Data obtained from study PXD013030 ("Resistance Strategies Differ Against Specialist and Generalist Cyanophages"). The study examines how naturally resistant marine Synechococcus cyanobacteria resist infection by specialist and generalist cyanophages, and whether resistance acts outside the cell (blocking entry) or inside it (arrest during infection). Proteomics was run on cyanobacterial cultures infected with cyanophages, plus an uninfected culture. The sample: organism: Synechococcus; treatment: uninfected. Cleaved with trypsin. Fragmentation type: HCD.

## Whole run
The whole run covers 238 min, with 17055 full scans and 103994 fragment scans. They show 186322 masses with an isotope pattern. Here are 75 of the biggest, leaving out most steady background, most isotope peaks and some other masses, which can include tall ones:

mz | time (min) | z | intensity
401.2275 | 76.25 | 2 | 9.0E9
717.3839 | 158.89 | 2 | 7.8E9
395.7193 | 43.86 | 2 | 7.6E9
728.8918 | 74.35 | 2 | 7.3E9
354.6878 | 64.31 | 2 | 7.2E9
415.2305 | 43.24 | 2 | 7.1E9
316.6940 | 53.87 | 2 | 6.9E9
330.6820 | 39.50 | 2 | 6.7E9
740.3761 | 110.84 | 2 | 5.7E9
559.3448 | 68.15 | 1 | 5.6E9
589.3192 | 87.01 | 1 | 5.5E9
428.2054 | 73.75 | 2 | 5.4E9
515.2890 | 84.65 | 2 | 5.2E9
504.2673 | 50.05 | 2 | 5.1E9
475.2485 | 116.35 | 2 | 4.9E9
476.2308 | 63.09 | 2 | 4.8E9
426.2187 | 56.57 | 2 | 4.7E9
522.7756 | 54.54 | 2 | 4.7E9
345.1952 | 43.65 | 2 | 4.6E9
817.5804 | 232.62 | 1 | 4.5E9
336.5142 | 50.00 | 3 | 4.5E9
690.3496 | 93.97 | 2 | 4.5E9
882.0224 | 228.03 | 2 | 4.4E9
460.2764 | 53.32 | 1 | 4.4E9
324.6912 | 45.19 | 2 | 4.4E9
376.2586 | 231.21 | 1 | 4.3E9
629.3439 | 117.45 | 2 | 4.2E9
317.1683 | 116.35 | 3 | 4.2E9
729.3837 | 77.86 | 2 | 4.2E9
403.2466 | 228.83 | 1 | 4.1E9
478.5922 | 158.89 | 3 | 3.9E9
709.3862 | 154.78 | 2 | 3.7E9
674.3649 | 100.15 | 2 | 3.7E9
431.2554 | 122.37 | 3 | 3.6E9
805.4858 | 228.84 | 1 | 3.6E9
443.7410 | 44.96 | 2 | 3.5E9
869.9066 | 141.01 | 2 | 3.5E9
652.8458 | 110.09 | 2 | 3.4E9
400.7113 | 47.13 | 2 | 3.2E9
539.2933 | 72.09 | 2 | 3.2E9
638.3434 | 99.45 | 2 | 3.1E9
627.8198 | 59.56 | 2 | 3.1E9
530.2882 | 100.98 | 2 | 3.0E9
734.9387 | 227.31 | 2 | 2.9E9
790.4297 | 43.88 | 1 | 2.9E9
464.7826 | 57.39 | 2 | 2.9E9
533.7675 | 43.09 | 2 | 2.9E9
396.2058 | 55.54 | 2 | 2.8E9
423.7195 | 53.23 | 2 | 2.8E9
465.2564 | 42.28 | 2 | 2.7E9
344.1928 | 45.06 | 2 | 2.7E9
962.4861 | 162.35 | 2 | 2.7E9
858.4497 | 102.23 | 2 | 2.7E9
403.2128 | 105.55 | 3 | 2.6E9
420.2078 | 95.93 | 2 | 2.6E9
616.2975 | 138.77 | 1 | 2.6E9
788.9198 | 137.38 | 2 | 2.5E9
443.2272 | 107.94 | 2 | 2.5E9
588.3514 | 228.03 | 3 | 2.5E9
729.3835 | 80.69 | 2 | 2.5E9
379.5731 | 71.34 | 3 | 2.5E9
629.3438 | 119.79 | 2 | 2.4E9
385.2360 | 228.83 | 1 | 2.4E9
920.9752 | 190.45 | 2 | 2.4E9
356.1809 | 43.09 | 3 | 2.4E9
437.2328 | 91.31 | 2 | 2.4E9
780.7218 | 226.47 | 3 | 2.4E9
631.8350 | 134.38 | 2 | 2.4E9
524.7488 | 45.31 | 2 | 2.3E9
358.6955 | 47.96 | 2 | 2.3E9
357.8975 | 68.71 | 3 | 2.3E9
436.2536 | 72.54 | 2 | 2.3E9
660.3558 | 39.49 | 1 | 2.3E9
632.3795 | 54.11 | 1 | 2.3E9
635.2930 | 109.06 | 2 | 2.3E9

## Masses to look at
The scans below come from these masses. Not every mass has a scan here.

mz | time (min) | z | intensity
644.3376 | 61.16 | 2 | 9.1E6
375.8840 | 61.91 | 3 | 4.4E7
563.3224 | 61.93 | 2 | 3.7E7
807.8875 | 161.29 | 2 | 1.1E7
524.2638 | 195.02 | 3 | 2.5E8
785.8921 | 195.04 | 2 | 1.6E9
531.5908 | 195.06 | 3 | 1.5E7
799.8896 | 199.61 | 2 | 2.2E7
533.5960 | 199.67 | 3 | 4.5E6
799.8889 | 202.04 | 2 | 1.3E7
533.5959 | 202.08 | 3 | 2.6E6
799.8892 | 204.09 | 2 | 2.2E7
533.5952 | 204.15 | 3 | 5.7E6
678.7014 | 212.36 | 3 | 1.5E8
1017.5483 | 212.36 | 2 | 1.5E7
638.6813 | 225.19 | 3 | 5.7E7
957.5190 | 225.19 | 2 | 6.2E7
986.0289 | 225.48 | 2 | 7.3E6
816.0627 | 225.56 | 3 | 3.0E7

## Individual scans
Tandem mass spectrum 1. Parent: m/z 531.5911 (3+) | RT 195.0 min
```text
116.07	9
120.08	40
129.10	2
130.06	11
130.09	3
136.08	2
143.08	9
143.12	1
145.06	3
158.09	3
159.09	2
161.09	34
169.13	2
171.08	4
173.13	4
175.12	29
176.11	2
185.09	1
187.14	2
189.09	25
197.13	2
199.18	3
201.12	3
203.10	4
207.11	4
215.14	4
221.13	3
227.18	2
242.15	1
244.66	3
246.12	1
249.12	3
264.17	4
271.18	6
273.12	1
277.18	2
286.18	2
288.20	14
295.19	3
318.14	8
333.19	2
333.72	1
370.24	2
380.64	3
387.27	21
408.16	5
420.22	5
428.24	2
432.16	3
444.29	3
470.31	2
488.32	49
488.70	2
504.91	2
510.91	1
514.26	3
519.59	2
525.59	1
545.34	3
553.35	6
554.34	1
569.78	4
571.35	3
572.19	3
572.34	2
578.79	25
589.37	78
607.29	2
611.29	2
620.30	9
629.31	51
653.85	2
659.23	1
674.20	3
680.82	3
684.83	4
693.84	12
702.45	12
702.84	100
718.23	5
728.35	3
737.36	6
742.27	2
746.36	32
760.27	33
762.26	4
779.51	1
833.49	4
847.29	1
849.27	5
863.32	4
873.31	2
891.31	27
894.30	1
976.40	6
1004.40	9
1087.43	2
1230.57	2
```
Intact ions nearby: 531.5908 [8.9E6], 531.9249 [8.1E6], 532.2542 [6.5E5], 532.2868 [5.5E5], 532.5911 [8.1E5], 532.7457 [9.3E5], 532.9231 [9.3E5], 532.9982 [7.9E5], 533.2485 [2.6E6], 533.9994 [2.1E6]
Proposed sequence: TSFTGEDMLTTVLR with a sodium ion in place of a proton (+21.982 Da); the site is not settled
Match confidence: 90%
Assignments: 175.12 [y1 +R], 288.20 [y2 +L], 387.27 [y3 +V], 488.32 [y4 +T], 244.66 [y4 2+], 589.37 [y5 +T], 295.19 [y5 2+], 702.45 [y6 +L], 833.49 [y7 +M], 578.79 [y10 2+ +GE(+21.98)D], 629.31 [y11 2+ +T], 702.84 [y12 2+ +F], 746.36 [y13 2+ +S], 189.09 [b2 +TS], 760.27 [b7], 891.31 [b8 +M], 1004.40 [b9 +L], 158.09 [y1-NH3], 271.18 [y2-NH3], 370.24 [y3-NH3], 470.31 [y4-H2O], 571.35 [y5-H2O], 572.34 [y5-NH3], 286.18 [y5-H2O 2+], 569.78 [y10-H2O 2+], 620.30 [y11-H2O 2+], 693.84 [y12-H2O 2+], 737.36 [y13-H2O 2+], 171.08 [b2-H2O], 318.14 [b3-H2O], 742.27 [b7-H2O], 873.31 [b8-H2O], 1087.43 [b10-H2O], 161.09 [a2], 863.32 [a8], 976.40 [a9], 525.59 [precursor-H2O 3+], 173.13 [internal-TV-CO], 185.09 [internal-TT-H2O], 187.14 [internal-LT-CO], 197.13 [internal-LT-H2O], 201.12 [internal-TV], 203.10 [internal-TT], 215.14 [internal-LT], 221.13 [internal-FT-CO], 249.12 [internal-FT], 120.08 [immonium F]

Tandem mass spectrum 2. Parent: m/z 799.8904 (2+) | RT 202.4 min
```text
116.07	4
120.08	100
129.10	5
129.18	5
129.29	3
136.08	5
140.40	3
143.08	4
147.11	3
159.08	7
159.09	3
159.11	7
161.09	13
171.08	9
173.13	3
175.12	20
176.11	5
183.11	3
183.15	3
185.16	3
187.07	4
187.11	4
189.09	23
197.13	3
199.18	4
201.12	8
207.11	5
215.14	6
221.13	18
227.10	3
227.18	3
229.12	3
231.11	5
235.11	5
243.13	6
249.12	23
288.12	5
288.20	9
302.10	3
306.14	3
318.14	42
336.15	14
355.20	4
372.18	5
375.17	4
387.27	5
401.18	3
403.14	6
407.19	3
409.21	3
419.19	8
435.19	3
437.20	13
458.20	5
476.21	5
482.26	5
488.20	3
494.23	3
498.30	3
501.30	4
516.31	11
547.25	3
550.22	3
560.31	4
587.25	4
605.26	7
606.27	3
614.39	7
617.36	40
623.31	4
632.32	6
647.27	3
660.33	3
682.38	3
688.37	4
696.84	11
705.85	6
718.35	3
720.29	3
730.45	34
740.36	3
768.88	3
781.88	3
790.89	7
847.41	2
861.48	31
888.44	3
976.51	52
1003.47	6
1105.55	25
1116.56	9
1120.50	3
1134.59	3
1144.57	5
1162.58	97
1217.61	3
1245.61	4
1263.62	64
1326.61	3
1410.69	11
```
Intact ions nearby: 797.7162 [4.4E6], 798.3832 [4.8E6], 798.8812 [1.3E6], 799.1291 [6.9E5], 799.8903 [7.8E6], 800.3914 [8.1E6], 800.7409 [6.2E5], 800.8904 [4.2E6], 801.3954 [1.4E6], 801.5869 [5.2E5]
Relative to scan 1, the neutral mass is about 6.01 Da heavier. The peaks in common include that scan's b2, y1, y2 and y3. Moved by the same mass, divided by the ion's charge: scan 1's y11 2+ to 632.32, y12 2+ to 705.85.
Proposed sequence: TSFTGEDMLTT(+27.99)VLR
Match confidence: 90%
Assignments: 175.12 [y1 +R], 288.20 [y2 +L], 387.27 [y3 +V], 516.31 [y4 +T(+27.99)], 617.36 [y5 +T], 730.45 [y6 +L], 861.48 [y7 +M], 976.51 [y8 +D], 1105.55 [y9 +E], 1162.58 [y10 +G], 1263.62 [y11 +T], 632.32 [y11 2+], 1410.69 [y12 +F], 705.85 [y12 2+], 189.09 [b2 +TS], 336.15 [b3 +F], 437.20 [b4 +T], 494.23 [b5 +G], 498.30 [y4-H2O], 1144.57 [y10-H2O], 1245.61 [y11-H2O], 623.31 [y11-H2O 2+], 696.84 [y12-H2O 2+], 740.36 [y13-H2O 2+], 171.08 [b2-H2O], 318.14 [b3-H2O], 419.19 [b4-H2O], 476.21 [b5-H2O], 605.26 [b6-H2O], 720.29 [b7-H2O], 161.09 [a2], 409.21 [a4], 790.89 [precursor-H2O 2+], 159.08 [internal-TG], 187.07 [internal-GE], 197.13 [internal-LT-H2O], 201.12 [internal-T(+27.99)V-CO], 207.11 [internal-SF-CO], 215.14 [internal-LT], 221.13 [internal-FT-CO], 229.12 [internal-T(+27.99)V], 231.11 [internal-FT-H2O], 235.11 [internal-SF], 249.12 [internal-FT], 288.12 [internal-TGE], 302.10 [internal-GED], 306.14 [internal-FTG], 403.14 [internal-TGED], 435.19 [internal-FTGE], 120.08 [immonium F]

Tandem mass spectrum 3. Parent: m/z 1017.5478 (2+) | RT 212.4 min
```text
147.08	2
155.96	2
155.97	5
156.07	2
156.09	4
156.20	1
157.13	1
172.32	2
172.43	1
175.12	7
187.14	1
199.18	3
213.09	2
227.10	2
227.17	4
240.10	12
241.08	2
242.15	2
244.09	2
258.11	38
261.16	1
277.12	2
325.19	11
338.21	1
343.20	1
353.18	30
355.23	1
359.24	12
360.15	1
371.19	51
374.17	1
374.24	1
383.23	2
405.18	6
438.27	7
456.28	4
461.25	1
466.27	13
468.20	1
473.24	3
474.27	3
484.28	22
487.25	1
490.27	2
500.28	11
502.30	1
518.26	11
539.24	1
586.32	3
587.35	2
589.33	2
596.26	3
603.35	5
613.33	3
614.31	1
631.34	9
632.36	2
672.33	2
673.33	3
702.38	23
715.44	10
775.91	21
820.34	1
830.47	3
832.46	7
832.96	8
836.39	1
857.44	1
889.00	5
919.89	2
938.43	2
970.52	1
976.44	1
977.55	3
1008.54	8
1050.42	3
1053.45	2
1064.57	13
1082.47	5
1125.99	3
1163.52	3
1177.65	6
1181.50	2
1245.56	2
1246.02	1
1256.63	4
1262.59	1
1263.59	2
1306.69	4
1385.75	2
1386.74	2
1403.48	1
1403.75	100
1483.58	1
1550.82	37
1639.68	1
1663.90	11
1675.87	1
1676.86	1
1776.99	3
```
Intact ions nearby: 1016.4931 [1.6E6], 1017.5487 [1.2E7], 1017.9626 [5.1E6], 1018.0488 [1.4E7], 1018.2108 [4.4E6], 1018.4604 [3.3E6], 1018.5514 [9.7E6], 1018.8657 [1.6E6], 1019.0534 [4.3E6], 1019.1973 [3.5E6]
Proposed sequence: EQIIFPEISFDKIDAIR
Match confidence: 99%
Assignments: 175.12 [y1 +R], 359.24 [y3 +AI], 474.27 [y4 +D], 587.35 [y5 +I], 715.44 [y6 +K], 830.47 [y7 +D], 977.55 [y8 +F], 1064.57 [y9 +S], 1177.65 [y10 +I], 589.33 [y10 2+], 1306.69 [y11 +E], 1403.75 [y12 +P], 702.38 [y12 2+], 1550.82 [y13 +F], 775.91 [y13 2+], 1663.90 [y14 +I], 832.46 [y14 2+], 1776.99 [y15 +I], 889.00 [y15 2+], 258.11 [b2 +EQ], 371.19 [b3 +I], 484.28 [b4 +I], 631.34 [b5 +F], 857.44 [b7 +PE], 970.52 [b8 +I], 1386.74 [y12-NH3], 240.10 [b2-H2O], 241.08 [b2-NH3], 353.18 [b3-H2O], 466.27 [b4-H2O], 613.33 [b5-H2O], 343.20 [a3], 456.28 [a4], 603.35 [a5], 1008.54 [precursor-H2O 2+], 199.18 [internal-II-CO], 227.10 [internal-PE], 227.17 [internal-II], 242.15 [internal-QI], 261.16 [internal-IF], 355.23 [internal-QII], 374.17 [internal-FPE], 374.24 [internal-IIF], 487.25 [internal-IFPE], 502.30 [internal-QIIF], 832.96 [y14 2+ M+1]

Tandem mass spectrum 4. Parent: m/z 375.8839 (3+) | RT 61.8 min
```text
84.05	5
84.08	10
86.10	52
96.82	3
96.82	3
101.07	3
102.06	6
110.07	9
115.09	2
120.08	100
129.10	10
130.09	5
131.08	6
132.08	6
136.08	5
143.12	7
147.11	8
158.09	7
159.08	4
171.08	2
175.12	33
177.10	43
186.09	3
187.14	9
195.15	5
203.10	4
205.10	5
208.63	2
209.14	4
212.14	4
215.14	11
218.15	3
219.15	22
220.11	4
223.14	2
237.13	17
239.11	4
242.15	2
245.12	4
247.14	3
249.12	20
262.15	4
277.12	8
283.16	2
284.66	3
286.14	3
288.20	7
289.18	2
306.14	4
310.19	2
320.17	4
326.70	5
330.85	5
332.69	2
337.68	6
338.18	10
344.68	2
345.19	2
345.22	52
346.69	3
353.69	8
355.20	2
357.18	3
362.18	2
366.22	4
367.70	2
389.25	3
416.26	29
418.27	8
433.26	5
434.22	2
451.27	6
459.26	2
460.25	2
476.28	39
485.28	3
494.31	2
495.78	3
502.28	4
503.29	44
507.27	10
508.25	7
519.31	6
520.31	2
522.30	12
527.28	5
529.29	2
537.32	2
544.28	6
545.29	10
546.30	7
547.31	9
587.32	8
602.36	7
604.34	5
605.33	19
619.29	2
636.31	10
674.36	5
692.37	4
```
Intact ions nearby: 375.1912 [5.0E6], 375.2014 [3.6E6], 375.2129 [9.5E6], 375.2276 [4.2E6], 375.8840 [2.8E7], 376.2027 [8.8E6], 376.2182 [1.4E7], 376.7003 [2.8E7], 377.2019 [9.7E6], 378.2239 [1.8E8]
Proposed sequence: VHTLATSAGIR
Match confidence: 99%
Assignments: 175.12 [y1 +R], 288.20 [y2 +I], 345.22 [y3 +G], 416.26 [y4 +A], 208.63 [y4 2+], 503.29 [y5 +S], 604.34 [y6 +T], 237.13 [b2 +VH], 338.18 [b3 +T], 522.30 [b5 +LA], 158.09 [y1-NH3], 485.28 [y5-H2O], 587.32 [y6-NH3], 320.17 [b3-H2O], 433.26 [b4-H2O], 692.37 [b7-H2O], 346.69 [b7-H2O 2+], 209.14 [a2], 310.19 [a3], 494.31 [a5], 242.15 [internal-AGI], 86.10 [immonium L/I], 110.07 [immonium H]

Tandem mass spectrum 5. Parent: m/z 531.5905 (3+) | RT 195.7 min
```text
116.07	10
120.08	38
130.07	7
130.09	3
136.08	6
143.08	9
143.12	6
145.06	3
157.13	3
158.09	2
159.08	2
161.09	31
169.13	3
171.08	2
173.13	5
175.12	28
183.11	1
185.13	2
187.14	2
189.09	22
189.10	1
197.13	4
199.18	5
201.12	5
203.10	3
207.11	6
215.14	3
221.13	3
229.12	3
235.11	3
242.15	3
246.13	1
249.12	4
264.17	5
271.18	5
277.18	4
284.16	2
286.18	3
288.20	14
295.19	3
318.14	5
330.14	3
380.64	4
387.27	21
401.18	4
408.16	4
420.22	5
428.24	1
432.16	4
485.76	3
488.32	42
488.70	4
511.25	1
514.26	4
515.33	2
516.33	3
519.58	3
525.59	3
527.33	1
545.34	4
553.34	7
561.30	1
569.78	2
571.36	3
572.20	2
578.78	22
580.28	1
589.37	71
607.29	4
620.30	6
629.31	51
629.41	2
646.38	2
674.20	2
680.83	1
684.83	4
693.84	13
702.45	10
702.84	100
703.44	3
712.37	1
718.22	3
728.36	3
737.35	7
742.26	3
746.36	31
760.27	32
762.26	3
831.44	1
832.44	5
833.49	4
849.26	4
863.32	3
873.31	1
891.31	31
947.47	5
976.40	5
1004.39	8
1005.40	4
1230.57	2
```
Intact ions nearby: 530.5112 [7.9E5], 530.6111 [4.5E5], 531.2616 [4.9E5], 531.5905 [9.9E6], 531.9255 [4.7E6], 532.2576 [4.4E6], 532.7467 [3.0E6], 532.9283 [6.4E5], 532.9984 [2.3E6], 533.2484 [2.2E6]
The same precursor as scan 1. A modification may sit on another residue here, which would move the fragments between the two sites. Shared peaks include that scan's y5, y5 2+, y6, y7, y10 2+, y11 2+, y12 2+ and y13 2+.
Proposed sequence: TSFTGEDMLTTVLR plus a sodium ion in place of a proton (+21.982 Da), site not determined
Match confidence: 90%
Assignments: 175.12 [y1 +R], 288.20 [y2 +L], 387.27 [y3 +V], 488.32 [y4 +T], 589.37 [y5 +T], 295.19 [y5 2+], 702.45 [y6 +L], 833.49 [y7 +M], 485.76 [y8 2+ +D(+21.98)], 578.78 [y10 2+ +GE], 629.31 [y11 2+ +T], 702.84 [y12 2+ +F], 746.36 [y13 2+ +S], 189.09 [b2 +TS], 760.27 [b7], 891.31 [b8 +M], 158.09 [y1-NH3], 271.18 [y2-NH3], 571.36 [y5-H2O], 286.18 [y5-H2O 2+], 569.78 [y10-H2O 2+], 620.30 [y11-H2O 2+], 693.84 [y12-H2O 2+], 737.35 [y13-H2O 2+], 171.08 [b2-H2O], 318.14 [b3-H2O], 742.26 [b7-H2O], 873.31 [b8-H2O], 161.09 [a2], 863.32 [a8], 525.59 [precursor-H2O 3+], 159.08 [internal-TG], 173.13 [internal-TV-CO], 183.11 [internal-TV-H2O], 187.14 [internal-LT-CO], 197.13 [internal-LT-H2O], 201.12 [internal-TV], 203.10 [internal-TT], 207.11 [internal-SF-CO], 215.14 [internal-LT], 221.13 [internal-FT-CO], 235.11 [internal-SF], 249.12 [internal-FT], 120.08 [immonium F]

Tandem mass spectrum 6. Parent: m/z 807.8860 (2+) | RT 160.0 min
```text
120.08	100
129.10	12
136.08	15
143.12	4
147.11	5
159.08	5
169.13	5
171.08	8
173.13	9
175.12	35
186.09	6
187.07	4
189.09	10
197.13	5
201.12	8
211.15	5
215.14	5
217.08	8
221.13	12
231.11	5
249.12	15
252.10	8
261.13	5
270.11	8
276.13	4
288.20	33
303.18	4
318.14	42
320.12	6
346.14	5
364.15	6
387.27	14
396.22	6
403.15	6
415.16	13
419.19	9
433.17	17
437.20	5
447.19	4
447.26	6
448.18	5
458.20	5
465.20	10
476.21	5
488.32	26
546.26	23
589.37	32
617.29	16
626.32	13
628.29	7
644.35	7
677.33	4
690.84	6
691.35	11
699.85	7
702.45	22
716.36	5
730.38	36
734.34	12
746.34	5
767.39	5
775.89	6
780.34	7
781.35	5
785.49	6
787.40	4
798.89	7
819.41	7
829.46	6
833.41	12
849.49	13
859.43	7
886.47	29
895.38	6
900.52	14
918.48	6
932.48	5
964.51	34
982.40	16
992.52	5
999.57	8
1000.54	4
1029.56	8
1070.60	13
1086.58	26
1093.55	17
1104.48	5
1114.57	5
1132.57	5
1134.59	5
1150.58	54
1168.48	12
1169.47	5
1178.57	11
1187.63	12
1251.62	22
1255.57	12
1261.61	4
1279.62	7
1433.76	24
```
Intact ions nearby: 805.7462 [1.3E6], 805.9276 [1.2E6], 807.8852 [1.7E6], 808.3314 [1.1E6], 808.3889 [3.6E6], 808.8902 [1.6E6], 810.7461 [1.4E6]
Proposed sequence: TS(+27.99)FTGEDM(+15.99)LTTVLR
Match confidence: 45%
Alternatives: T(+27.99)SFTGEDM(+15.99)LTTVLR, probability 30%; (+27.99)-TSFTGEDM(+15.99)LTTVLR, probability 10%; none of these, probability 15%
Too few site-determining ions to place the modification firmly.
Assignments under the best match: 175.12 [y1 +R], 288.20 [y2 +L], 387.27 [y3 +V], 488.32 [y4 +T], 589.37 [y5 +T], 702.45 [y6 +L], 849.49 [y7 +M(+15.99)], 964.51 [y8 +D], 1093.55 [y9 +E], 1150.58 [y10 +G], 1251.62 [y11 +T], 626.32 [y11 2+], 699.85 [y12 2+ +F], 217.08 [b2 +TS(+27.99)], 364.15 [b3 +F], 465.20 [b4 +T], 785.49 [y7-CH4SO], 900.52 [y8-CH4SO], 1029.56 [y9-CH4SO], 1086.58 [y10-CH4SO], 1132.57 [y10-H2O], 1187.63 [y11-CH4SO], 690.84 [y12-H2O 2+], 346.14 [b3-H2O], 447.19 [b4-H2O], 189.09 [a2], 437.20 [a4], 775.89 [precursor-CH4SO 2+], 798.89 [precursor-H2O 2+], 159.08 [internal-TG], 173.13 [internal-TV-CO], 187.07 [internal-GE], 197.13 [internal-LT-H2O], 201.12 [internal-TV], 215.14 [internal-LT], 221.13 [internal-FT-CO], 231.11 [internal-FT-H2O], 249.12 [internal-FT], 261.13 [internal-M(+15.99)L], 403.15 [internal-TGED], 120.08 [immonium F]

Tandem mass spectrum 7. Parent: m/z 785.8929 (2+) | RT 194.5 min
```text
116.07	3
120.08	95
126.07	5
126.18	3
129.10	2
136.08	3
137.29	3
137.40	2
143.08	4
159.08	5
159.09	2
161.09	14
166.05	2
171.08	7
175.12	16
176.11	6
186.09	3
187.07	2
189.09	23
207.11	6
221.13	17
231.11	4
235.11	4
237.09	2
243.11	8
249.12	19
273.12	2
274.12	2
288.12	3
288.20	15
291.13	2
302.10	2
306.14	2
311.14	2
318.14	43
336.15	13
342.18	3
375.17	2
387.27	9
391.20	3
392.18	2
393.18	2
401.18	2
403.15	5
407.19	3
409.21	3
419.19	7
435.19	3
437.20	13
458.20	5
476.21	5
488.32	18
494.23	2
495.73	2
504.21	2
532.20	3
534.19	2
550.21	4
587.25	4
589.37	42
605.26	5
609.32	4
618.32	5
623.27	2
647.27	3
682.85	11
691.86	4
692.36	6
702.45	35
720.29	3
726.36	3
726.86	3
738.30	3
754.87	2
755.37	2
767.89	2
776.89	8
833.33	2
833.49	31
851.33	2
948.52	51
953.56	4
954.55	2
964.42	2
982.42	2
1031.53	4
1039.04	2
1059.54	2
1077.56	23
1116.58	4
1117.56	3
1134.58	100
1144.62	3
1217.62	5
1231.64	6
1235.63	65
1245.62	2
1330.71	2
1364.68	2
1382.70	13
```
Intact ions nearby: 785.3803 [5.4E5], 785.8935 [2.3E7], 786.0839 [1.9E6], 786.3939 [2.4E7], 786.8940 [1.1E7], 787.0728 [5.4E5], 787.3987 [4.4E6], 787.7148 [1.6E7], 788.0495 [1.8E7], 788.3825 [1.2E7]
Compared with scan 5, the neutral mass is about 21.98 Da lighter. Shared peaks include scan 5's b2, y1, y2, y3, y4, y5, y6 and y7. Moved by the same mass, divided by the ion's charge: scan 5's b7 to 738.30, y11 2+ to 618.32, y12 2+ to 691.86.
Proposed sequence: TSFTGEDMLTTVLR
Match confidence: 99%
Assignments: 175.12 [y1 +R], 288.20 [y2 +L], 387.27 [y3 +V], 488.32 [y4 +T], 589.37 [y5 +T], 702.45 [y6 +L], 833.49 [y7 +M], 948.52 [y8 +D], 1077.56 [y9 +E], 1134.58 [y10 +G], 1235.63 [y11 +T], 618.32 [y11 2+], 1382.70 [y12 +F], 691.86 [y12 2+], 189.09 [b2 +TS], 336.15 [b3 +F], 437.20 [b4 +T], 494.23 [b5 +G], 623.27 [b6 +E], 738.30 [b7 +D], 982.42 [b9 +ML], 1059.54 [y9-H2O], 1116.58 [y10-H2O], 1117.56 [y10-NH3], 1217.62 [y11-H2O], 609.32 [y11-H2O 2+], 1364.68 [y12-H2O], 682.85 [y12-H2O 2+], 726.36 [y13-H2O 2+], 171.08 [b2-H2O], 318.14 [b3-H2O], 419.19 [b4-H2O], 476.21 [b5-H2O], 605.26 [b6-H2O], 720.29 [b7-H2O], 851.33 [b8-H2O], 161.09 [a2], 409.21 [a4], 776.89 [precursor-H2O 2+], 159.08 [internal-TG], 187.07 [internal-GE], 207.11 [internal-SF-CO], 221.13 [internal-FT-CO], 231.11 [internal-FT-H2O], 235.11 [internal-SF], 249.12 [internal-FT], 288.12 [internal-TGE], 302.10 [internal-GED], 306.14 [internal-FTG], 393.18 [internal-SFTG], 403.15 [internal-TGED], 435.19 [internal-FTGE], 120.08 [immonium F], 692.36 [y12 2+ M+1], 726.86 [y13-H2O 2+ M+1]

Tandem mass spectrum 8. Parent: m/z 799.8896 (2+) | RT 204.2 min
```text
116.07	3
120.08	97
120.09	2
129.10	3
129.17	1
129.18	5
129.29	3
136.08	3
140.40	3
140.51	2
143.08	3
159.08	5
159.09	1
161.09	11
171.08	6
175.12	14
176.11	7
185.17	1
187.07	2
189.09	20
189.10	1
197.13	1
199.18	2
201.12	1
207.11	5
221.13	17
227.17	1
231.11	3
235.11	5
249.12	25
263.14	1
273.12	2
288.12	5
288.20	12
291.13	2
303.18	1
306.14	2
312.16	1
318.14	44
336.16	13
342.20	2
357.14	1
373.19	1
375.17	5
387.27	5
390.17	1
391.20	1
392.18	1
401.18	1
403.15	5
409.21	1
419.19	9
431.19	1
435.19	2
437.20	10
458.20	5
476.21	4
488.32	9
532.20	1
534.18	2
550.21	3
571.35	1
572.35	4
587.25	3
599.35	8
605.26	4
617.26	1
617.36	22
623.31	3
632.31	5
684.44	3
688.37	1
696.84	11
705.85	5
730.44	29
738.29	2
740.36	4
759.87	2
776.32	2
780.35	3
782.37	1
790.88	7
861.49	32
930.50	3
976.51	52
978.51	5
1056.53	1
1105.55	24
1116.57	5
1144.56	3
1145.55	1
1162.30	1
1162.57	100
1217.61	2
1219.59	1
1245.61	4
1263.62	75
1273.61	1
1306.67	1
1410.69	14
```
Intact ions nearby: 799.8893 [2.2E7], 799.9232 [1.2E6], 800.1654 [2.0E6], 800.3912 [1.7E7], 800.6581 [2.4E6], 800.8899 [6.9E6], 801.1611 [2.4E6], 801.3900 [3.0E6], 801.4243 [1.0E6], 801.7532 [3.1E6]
Same precursor as scan 2, but 2 min later. A modification may sit on another residue here, which would move the fragments between the two sites. Shared peaks include scan 2's y7, y8, y9, y10, y11, y11 2+, y12 and y12 2+.
Proposed sequence: TSFTGEDMLT(+27.99)TVLR
Match confidence: 85%
Alternatives: none of these, probability 15%
Assignments: 175.12 [y1 +R], 288.20 [y2 +L], 387.27 [y3 +V], 488.32 [y4 +T], 617.36 [y5 +T(+27.99)], 730.44 [y6 +L], 861.49 [y7 +M], 976.51 [y8 +D], 1105.55 [y9 +E], 1162.57 [y10 +G], 1263.62 [y11 +T], 632.31 [y11 2+], 1410.69 [y12 +F], 705.85 [y12 2+], 189.09 [b2 +TS], 336.16 [b3 +F], 437.20 [b4 +T], 738.29 [b7 +GED], 599.35 [y5-H2O], 1144.56 [y10-H2O], 1145.55 [y10-NH3], 1245.61 [y11-H2O], 623.31 [y11-H2O 2+], 696.84 [y12-H2O 2+], 740.36 [y13-H2O 2+], 171.08 [b2-H2O], 318.14 [b3-H2O], 419.19 [b4-H2O], 476.21 [b5-H2O], 605.26 [b6-H2O], 161.09 [a2], 409.21 [a4], 790.88 [precursor-H2O 2+], 159.08 [internal-TG], 187.07 [internal-GE], 201.12 [internal-TV], 207.11 [internal-SF-CO], 221.13 [internal-FT-CO], 231.11 [internal-FT-H2O], 235.11 [internal-SF], 249.12 [internal-FT], 288.12 [internal-TGE], 306.14 [internal-FTG], 403.15 [internal-TGED], 435.19 [internal-FTGE], 120.08 [immonium F]

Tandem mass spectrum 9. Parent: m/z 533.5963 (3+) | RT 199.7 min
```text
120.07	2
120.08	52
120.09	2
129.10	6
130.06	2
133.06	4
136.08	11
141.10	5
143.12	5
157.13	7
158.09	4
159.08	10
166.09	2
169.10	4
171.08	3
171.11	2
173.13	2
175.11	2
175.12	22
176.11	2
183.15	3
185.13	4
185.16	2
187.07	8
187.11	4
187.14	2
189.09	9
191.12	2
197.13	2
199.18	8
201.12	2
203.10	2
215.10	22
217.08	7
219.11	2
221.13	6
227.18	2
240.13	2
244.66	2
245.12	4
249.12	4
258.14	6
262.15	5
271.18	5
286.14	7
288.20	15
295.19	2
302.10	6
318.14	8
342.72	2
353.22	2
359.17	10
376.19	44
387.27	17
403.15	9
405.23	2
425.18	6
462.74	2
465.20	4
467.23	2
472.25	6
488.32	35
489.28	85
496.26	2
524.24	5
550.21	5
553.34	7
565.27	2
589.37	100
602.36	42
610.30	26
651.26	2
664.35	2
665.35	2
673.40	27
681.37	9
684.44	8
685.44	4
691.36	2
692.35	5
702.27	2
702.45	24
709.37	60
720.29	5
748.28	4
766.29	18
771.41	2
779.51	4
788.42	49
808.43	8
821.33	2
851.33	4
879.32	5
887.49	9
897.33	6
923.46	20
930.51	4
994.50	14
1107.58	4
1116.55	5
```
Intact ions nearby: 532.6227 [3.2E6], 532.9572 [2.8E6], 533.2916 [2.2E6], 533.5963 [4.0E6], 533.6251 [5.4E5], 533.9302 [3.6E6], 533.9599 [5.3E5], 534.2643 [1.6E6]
Same neutral mass as scan 2, in a different charge state, but 3 min earlier. A modification may sit on another residue here, which would move the fragments between the two sites. Recurring here: scan 2's b2, y1, y2 and y3.
Proposed sequence: TSFT(+27.99)GEDMLTTVLR
Match confidence: 85%
Alternatives: none of these, probability 15%
Assignments: 175.12 [y1 +R], 288.20 [y2 +L], 387.27 [y3 +V], 488.32 [y4 +T], 244.66 [y4 2+], 589.37 [y5 +T], 295.19 [y5 2+], 702.45 [y6 +L], 189.09 [b2 +TS], 465.20 [b4 +FT(+27.99)], 651.26 [b6 +GE], 766.29 [b7 +D], 897.33 [b8 +M], 158.09 [y1-NH3], 271.18 [y2-NH3], 684.44 [y6-H2O], 342.72 [y6-H2O 2+], 930.51 [y8-H2O], 171.08 [b2-H2O], 318.14 [b3-H2O], 748.28 [b7-H2O], 879.32 [b8-H2O], 302.10 [internal-GED], 120.08 [immonium F]

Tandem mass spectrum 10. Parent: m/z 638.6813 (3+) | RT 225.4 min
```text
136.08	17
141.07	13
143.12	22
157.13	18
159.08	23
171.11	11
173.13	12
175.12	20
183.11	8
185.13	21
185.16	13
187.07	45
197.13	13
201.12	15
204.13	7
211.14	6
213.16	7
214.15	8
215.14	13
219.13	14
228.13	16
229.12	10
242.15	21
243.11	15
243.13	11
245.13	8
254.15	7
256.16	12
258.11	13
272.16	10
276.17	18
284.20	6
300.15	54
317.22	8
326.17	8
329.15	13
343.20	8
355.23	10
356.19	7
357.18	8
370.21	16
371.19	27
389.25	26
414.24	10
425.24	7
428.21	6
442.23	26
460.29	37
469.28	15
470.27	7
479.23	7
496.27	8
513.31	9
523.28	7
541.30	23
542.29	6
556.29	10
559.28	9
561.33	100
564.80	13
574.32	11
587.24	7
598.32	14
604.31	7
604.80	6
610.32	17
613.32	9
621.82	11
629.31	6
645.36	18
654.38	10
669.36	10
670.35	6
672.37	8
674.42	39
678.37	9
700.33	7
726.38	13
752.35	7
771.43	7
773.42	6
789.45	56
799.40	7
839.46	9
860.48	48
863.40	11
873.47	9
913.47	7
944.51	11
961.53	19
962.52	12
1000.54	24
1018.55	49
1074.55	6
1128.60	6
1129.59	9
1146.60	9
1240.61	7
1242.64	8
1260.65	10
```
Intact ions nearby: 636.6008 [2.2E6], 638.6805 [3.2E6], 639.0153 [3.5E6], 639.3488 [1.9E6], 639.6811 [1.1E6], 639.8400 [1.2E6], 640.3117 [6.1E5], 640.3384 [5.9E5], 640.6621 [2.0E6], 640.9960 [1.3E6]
Proposed sequence: GELAAVLNQGTADITALTR
Match confidence: 99%
Assignments: 175.12 [y1 +R], 276.17 [y2 +T], 389.25 [y3 +L], 460.29 [y4 +A], 561.33 [y5 +T], 674.42 [y6 +I], 789.45 [y7 +D], 860.48 [y8 +A], 961.53 [y9 +T], 1018.55 [y10 +G], 1146.60 [y11 +Q], 1260.65 [y12 +N], 187.07 [b2 +GE], 300.15 [b3 +L], 371.19 [b4 +A], 442.23 [b5 +A], 541.30 [b6 +V], 654.38 [b7 +L], 1240.61 [b13], 771.43 [y7-H2O], 944.51 [y9-NH3], 1000.54 [y10-H2O], 1128.60 [y11-H2O], 1129.59 [y11-NH3], 564.80 [y11-H2O 2+], 1242.64 [y12-H2O], 621.82 [y12-H2O 2+], 678.37 [y13-H2O 2+], 523.28 [b6-H2O], 159.08 [a2], 272.16 [a3], 343.20 [a4], 414.24 [a5], 513.31 [a6], 143.12 [internal-AV-CO], 157.13 [internal-LA-CO], 171.11 [internal-AV], 185.13 [internal-LA], 185.16 [internal-VL-CO], 197.13 [internal-IT-H2O], 201.12 [internal-DI-CO], 213.16 [internal-VL], 215.14 [internal-IT], 228.13 [internal-LN], 229.12 [internal-DI], 242.15 [internal-AAV], 243.11 [internal-NQ], 243.13 [internal-EL], 256.16 [internal-LAA], 284.20 [internal-AVL], 355.23 [internal-LAAV], 356.19 [internal-LNQ]

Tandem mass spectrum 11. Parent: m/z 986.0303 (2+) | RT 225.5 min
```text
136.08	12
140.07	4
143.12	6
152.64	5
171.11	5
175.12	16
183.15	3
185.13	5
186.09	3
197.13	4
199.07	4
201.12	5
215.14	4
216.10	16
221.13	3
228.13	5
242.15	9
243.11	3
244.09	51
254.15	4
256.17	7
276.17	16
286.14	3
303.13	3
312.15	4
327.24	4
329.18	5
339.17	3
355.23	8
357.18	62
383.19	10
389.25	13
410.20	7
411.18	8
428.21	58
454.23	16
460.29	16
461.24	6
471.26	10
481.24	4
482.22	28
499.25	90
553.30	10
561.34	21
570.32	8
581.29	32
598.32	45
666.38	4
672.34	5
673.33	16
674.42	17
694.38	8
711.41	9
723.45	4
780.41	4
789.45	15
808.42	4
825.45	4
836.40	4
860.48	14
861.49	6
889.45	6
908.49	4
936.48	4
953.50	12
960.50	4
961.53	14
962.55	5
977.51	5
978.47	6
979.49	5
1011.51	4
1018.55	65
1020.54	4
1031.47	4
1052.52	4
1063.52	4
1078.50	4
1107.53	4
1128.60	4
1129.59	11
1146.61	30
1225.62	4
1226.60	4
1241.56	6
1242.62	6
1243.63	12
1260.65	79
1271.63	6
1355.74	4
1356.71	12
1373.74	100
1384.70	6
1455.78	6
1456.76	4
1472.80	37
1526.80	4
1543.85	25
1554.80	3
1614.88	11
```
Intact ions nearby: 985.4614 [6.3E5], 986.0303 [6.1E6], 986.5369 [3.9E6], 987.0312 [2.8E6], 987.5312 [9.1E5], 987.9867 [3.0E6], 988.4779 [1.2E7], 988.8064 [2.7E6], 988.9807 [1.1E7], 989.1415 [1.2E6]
Against scan 10, this peptide measures about 57.02 Da heavier. The peaks in common include that scan's y5, y6, y7, y8, y9, y10, y11 and y12. Moved by the same mass: that scan's b2 to 244.09, b3 to 357.18, b4 to 428.21, b5 to 499.25, b6 to 598.32.
Proposed sequence: GE(+57.02)LAAVLNQGTADITALTR
Match confidence: 55%
Alternatives: (+57.02)-GELAAVLNQGTADITALTR, probability 10%; none of these, probability 35%
Too few site-determining ions to place the modification firmly.
Assignments under the best match: 175.12 [y1 +R], 276.17 [y2 +T], 389.25 [y3 +L], 460.29 [y4 +A], 561.34 [y5 +T], 674.42 [y6 +I], 789.45 [y7 +D], 860.48 [y8 +A], 961.53 [y9 +T], 1018.55 [y10 +G], 1146.61 [y11 +Q], 1260.65 [y12 +N], 1373.74 [y13 +L], 1472.80 [y14 +V], 1543.85 [y15 +A], 1614.88 [y16 +A], 244.09 [b2 +GE(+57.02)], 357.18 [b3 +L], 428.21 [b4 +A], 499.25 [b5 +A], 598.32 [b6 +V], 711.41 [b7 +L], 825.45 [b8 +N], 953.50 [b9 +Q], 1128.60 [y11-H2O], 1129.59 [y11-NH3], 1243.63 [y12-NH3], 1356.71 [y13-NH3], 1455.78 [y14-NH3], 1526.80 [y15-NH3], 339.17 [b3-H2O], 410.20 [b4-H2O], 481.24 [b5-H2O], 808.42 [b8-NH3], 936.48 [b9-NH3], 216.10 [a2], 329.18 [a3], 471.26 [a5], 570.32 [a6], 977.51 [precursor-NH3 2+], 143.12 [internal-AV-CO], 171.11 [internal-AV], 185.13 [internal-LA], 186.09 [internal-QG], 197.13 [internal-IT-H2O], 215.14 [internal-IT], 228.13 [internal-LN], 242.15 [internal-AAV], 243.11 [internal-NQ], 256.17 [internal-LAA], 355.23 [internal-LAAV]

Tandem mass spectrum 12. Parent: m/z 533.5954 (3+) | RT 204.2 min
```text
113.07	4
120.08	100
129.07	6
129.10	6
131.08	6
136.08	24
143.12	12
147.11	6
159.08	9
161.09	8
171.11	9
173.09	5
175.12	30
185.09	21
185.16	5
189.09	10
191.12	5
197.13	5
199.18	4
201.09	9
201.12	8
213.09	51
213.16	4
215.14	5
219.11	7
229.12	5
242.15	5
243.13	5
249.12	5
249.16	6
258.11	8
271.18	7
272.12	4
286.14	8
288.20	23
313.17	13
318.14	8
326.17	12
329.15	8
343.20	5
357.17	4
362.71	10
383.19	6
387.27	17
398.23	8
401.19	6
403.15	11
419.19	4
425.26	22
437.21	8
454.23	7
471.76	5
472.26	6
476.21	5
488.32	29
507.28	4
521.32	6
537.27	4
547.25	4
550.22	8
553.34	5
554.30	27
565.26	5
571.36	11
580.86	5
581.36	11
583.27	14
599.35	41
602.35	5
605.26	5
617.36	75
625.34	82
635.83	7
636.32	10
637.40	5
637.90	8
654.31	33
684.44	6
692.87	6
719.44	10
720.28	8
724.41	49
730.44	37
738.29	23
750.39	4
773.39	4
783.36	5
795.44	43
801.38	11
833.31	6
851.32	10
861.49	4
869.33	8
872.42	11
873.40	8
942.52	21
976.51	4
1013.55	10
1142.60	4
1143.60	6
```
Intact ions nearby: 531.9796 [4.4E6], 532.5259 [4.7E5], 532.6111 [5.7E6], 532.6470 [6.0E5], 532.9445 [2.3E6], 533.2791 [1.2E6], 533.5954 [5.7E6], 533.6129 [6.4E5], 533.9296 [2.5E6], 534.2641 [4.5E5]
Same neutral mass as scan 8, at another charge and at about the same time. Recurring here: that scan's y1, y2, y3, y4, y5, y6, y7 and y8.
Proposed sequence: TSFTGEDMLT(+27.99)TVLR
Match confidence: 90%
Assignments: 175.12 [y1 +R], 288.20 [y2 +L], 387.27 [y3 +V], 488.32 [y4 +T], 617.36 [y5 +T(+27.99)], 730.44 [y6 +L], 861.49 [y7 +M], 976.51 [y8 +D], 189.09 [b2 +TS], 437.21 [b4 +FT], 738.29 [b7 +GED], 869.33 [b8 +M], 271.18 [y2-NH3], 599.35 [y5-H2O], 318.14 [b3-H2O], 419.19 [b4-H2O], 476.21 [b5-H2O], 605.26 [b6-H2O], 720.28 [b7-H2O], 851.32 [b8-H2O], 161.09 [a2], 403.15 [internal-TGED], 120.08 [immonium F]

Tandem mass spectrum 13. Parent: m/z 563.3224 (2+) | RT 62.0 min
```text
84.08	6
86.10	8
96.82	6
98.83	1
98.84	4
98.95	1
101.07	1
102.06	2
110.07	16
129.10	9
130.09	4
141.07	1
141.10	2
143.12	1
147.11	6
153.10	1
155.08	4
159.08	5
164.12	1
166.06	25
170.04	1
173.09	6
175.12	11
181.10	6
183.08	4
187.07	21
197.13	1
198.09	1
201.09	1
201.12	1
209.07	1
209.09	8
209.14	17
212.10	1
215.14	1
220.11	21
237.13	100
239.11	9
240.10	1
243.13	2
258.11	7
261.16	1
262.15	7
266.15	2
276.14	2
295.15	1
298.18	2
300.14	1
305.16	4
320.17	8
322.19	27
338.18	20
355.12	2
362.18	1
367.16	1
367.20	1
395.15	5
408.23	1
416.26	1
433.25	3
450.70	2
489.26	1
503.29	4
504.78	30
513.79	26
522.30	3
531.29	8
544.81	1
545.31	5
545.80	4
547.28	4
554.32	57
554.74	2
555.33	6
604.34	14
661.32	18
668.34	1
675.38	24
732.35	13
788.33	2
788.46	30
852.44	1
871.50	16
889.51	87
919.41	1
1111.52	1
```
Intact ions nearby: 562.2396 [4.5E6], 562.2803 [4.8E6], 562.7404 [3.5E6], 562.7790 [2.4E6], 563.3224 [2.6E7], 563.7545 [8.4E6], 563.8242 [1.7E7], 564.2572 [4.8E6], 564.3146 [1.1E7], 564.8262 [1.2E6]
The same neutral mass as scan 4, at another charge and at about the same time. The peaks in common include that scan's b2, b3, y1, y4, y5 and y6.
Proposed sequence: VHTLATSAGIR
Match confidence: 99%
Assignments: 175.12 [y1 +R], 416.26 [y4 +AGI], 503.29 [y5 +S], 604.34 [y6 +T], 675.38 [y7 +A], 788.46 [y8 +L], 889.51 [y9 +T], 513.79 [y10 2+ +H], 237.13 [b2 +VH], 338.18 [b3 +T], 871.50 [y9-H2O], 504.78 [y10-H2O 2+], 320.17 [b3-H2O], 433.25 [b4-H2O], 209.14 [a2], 554.32 [precursor-H2O 2+], 141.07 [internal-SA-H2O], 155.08 [internal-AT-H2O], 159.08 [internal-SA], 173.09 [internal-AT], 197.13 [internal-TL-H2O], 215.14 [internal-TL], 239.11 [internal-HT], 86.10 [immonium L/I], 110.07 [immonium H]

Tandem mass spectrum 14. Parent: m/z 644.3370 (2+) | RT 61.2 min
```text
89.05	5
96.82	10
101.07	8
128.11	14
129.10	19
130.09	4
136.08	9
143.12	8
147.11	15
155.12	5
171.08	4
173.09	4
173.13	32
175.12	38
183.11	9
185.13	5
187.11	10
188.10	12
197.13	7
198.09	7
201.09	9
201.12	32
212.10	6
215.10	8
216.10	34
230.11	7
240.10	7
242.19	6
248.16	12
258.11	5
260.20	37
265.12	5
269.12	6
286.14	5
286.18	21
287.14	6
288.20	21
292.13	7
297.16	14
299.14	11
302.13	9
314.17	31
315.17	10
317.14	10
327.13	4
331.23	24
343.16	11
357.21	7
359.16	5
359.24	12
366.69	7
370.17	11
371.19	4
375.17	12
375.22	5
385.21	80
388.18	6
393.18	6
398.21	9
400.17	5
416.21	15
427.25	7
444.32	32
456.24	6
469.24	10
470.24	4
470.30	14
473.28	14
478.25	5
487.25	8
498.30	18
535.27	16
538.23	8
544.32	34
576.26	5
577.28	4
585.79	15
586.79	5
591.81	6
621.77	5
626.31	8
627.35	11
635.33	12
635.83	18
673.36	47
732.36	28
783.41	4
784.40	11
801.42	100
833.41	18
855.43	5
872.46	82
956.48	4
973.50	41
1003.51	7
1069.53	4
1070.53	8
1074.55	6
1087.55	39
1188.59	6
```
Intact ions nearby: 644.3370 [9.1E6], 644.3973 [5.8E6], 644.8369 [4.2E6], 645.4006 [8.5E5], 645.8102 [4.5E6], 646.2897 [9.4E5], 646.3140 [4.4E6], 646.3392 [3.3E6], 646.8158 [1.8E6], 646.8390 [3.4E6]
Proposed sequence: VTNTAQEANAIR
Match confidence: 99%
Assignments: 175.12 [y1 +R], 288.20 [y2 +I], 359.24 [y3 +A], 473.28 [y4 +N], 544.32 [y5 +A], 673.36 [y6 +E], 801.42 [y7 +Q], 872.46 [y8 +A], 973.50 [y9 +T], 1087.55 [y10 +N], 1188.59 [y11 +T], 201.12 [b2 +VT], 315.17 [b3 +N], 416.21 [b4 +T], 487.25 [b5 +A], 783.41 [y7-H2O], 855.43 [y8-NH3], 956.48 [y9-NH3], 478.25 [y9-H2O 2+], 1069.53 [y10-H2O], 535.27 [y10-H2O 2+], 585.79 [y11-H2O 2+], 183.11 [b2-H2O], 297.16 [b3-H2O], 398.21 [b4-H2O], 469.24 [b5-H2O], 173.13 [a2], 635.33 [precursor-H2O 2+], 173.09 [internal-TA], 185.13 [internal-AI], 188.10 [internal-TN-CO], 198.09 [internal-TN-H2O], 201.09 [internal-EA], 216.10 [internal-TN], 230.11 [internal-QE-CO], 240.10 [internal-QE-H2O], 258.11 [internal-QE], 269.12 [internal-NTA-H2O], 287.14 [internal-NTA], 299.14 [internal-TNT-H2O], 317.14 [internal-TNT], 388.18 [internal-TNTA], 101.07 [immonium Q], 635.83 [precursor-H2O 2+ M+1]

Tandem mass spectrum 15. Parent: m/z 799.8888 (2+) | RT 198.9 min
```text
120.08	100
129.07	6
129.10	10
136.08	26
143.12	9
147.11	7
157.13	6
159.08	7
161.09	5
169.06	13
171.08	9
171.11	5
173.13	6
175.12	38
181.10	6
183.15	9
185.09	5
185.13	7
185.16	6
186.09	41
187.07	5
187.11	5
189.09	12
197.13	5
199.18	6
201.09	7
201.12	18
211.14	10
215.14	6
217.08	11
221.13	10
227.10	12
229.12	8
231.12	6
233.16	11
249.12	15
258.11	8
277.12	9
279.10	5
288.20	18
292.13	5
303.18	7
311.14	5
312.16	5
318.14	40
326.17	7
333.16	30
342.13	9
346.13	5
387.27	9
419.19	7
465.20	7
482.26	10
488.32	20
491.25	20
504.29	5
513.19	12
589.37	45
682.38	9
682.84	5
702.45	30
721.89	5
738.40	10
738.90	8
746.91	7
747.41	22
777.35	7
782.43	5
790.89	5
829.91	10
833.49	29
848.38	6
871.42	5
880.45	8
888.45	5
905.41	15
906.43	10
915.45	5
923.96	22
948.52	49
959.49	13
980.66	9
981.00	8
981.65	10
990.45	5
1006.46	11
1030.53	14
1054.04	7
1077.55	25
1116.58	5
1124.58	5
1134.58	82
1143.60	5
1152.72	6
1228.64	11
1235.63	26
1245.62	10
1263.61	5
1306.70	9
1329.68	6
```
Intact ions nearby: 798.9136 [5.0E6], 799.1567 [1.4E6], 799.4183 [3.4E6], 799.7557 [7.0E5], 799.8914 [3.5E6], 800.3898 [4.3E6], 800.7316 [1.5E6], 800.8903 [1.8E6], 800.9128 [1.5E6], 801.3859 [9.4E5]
The same neutral mass as scan 12, at another charge, but 5 min earlier. A modification may sit on another residue here, which would move the fragments between the two sites. The peaks in common include that scan's b2, y1, y2, y3 and y4.
Proposed sequence: TSFT(+27.99)GEDMLTTVLR
Match confidence: 55%
Alternatives: TS(+27.99)FTGEDMLTTVLR, probability 15%; T(+27.99)SFTGEDMLTTVLR, probability 10%; (+27.99)-TSFTGEDMLTTVLR, probability 5%
Too few site-determining ions to place the modification firmly.
Assignments under the best match: 175.12 [y1 +R], 288.20 [y2 +L], 387.27 [y3 +V], 488.32 [y4 +T], 589.37 [y5 +T], 702.45 [y6 +L], 833.49 [y7 +M], 948.52 [y8 +D], 1077.55 [y9 +E], 1134.58 [y10 +G], 1263.61 [y11 +T(+27.99)], 189.09 [b2 +TS], 465.20 [b4 +FT(+27.99)], 1116.58 [y10-H2O], 1245.62 [y11-H2O], 171.08 [b2-H2O], 318.14 [b3-H2O], 161.09 [a2], 790.89 [precursor-H2O 2+], 159.08 [internal-T(+27.99)G-CO], 169.06 [internal-T(+27.99)G-H2O], 173.13 [internal-TV-CO], 187.07 [internal-T(+27.99)G], 197.13 [internal-LT-H2O], 201.12 [internal-TV], 215.14 [internal-LT], 249.12 [internal-FT(+27.99)-CO], 277.12 [internal-FT(+27.99)], 120.08 [immonium F]

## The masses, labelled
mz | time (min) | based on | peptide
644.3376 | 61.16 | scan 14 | VTNTAQEANAIR
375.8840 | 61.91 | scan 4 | VHTLATSAGIR
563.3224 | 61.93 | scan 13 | VHTLATSAGIR
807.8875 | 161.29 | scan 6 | TS(+27.99)FTGEDM(+15.99)LTTVLR (site uncertain)
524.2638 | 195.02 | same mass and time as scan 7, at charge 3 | TSFTGEDMLTTVLR
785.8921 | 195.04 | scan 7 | TSFTGEDMLTTVLR
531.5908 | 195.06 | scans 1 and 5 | TSFTGEDMLTTVLR with a sodium ion in place of a proton (+21.982 Da) (unlocalised)
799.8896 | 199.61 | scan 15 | TSFT(+27.99)GEDMLTTVLR (site uncertain)
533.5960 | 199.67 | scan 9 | TSFT(+27.99)GEDMLTTVLR
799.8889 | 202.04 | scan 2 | TSFTGEDMLTT(+27.99)VLR
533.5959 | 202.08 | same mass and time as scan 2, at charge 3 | TSFTGEDMLTT(+27.99)VLR
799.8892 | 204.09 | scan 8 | TSFTGEDMLT(+27.99)TVLR
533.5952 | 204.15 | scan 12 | TSFTGEDMLT(+27.99)TVLR
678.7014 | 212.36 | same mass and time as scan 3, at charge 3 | EQIIFPEISFDKIDAIR
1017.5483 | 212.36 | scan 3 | EQIIFPEISFDKIDAIR
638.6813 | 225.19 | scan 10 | GELAAVLNQGTADITALTR
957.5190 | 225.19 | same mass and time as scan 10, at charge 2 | GELAAVLNQGTADITALTR
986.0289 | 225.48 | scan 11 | GE(+57.02)LAAVLNQGTADITALTR (uncertain)
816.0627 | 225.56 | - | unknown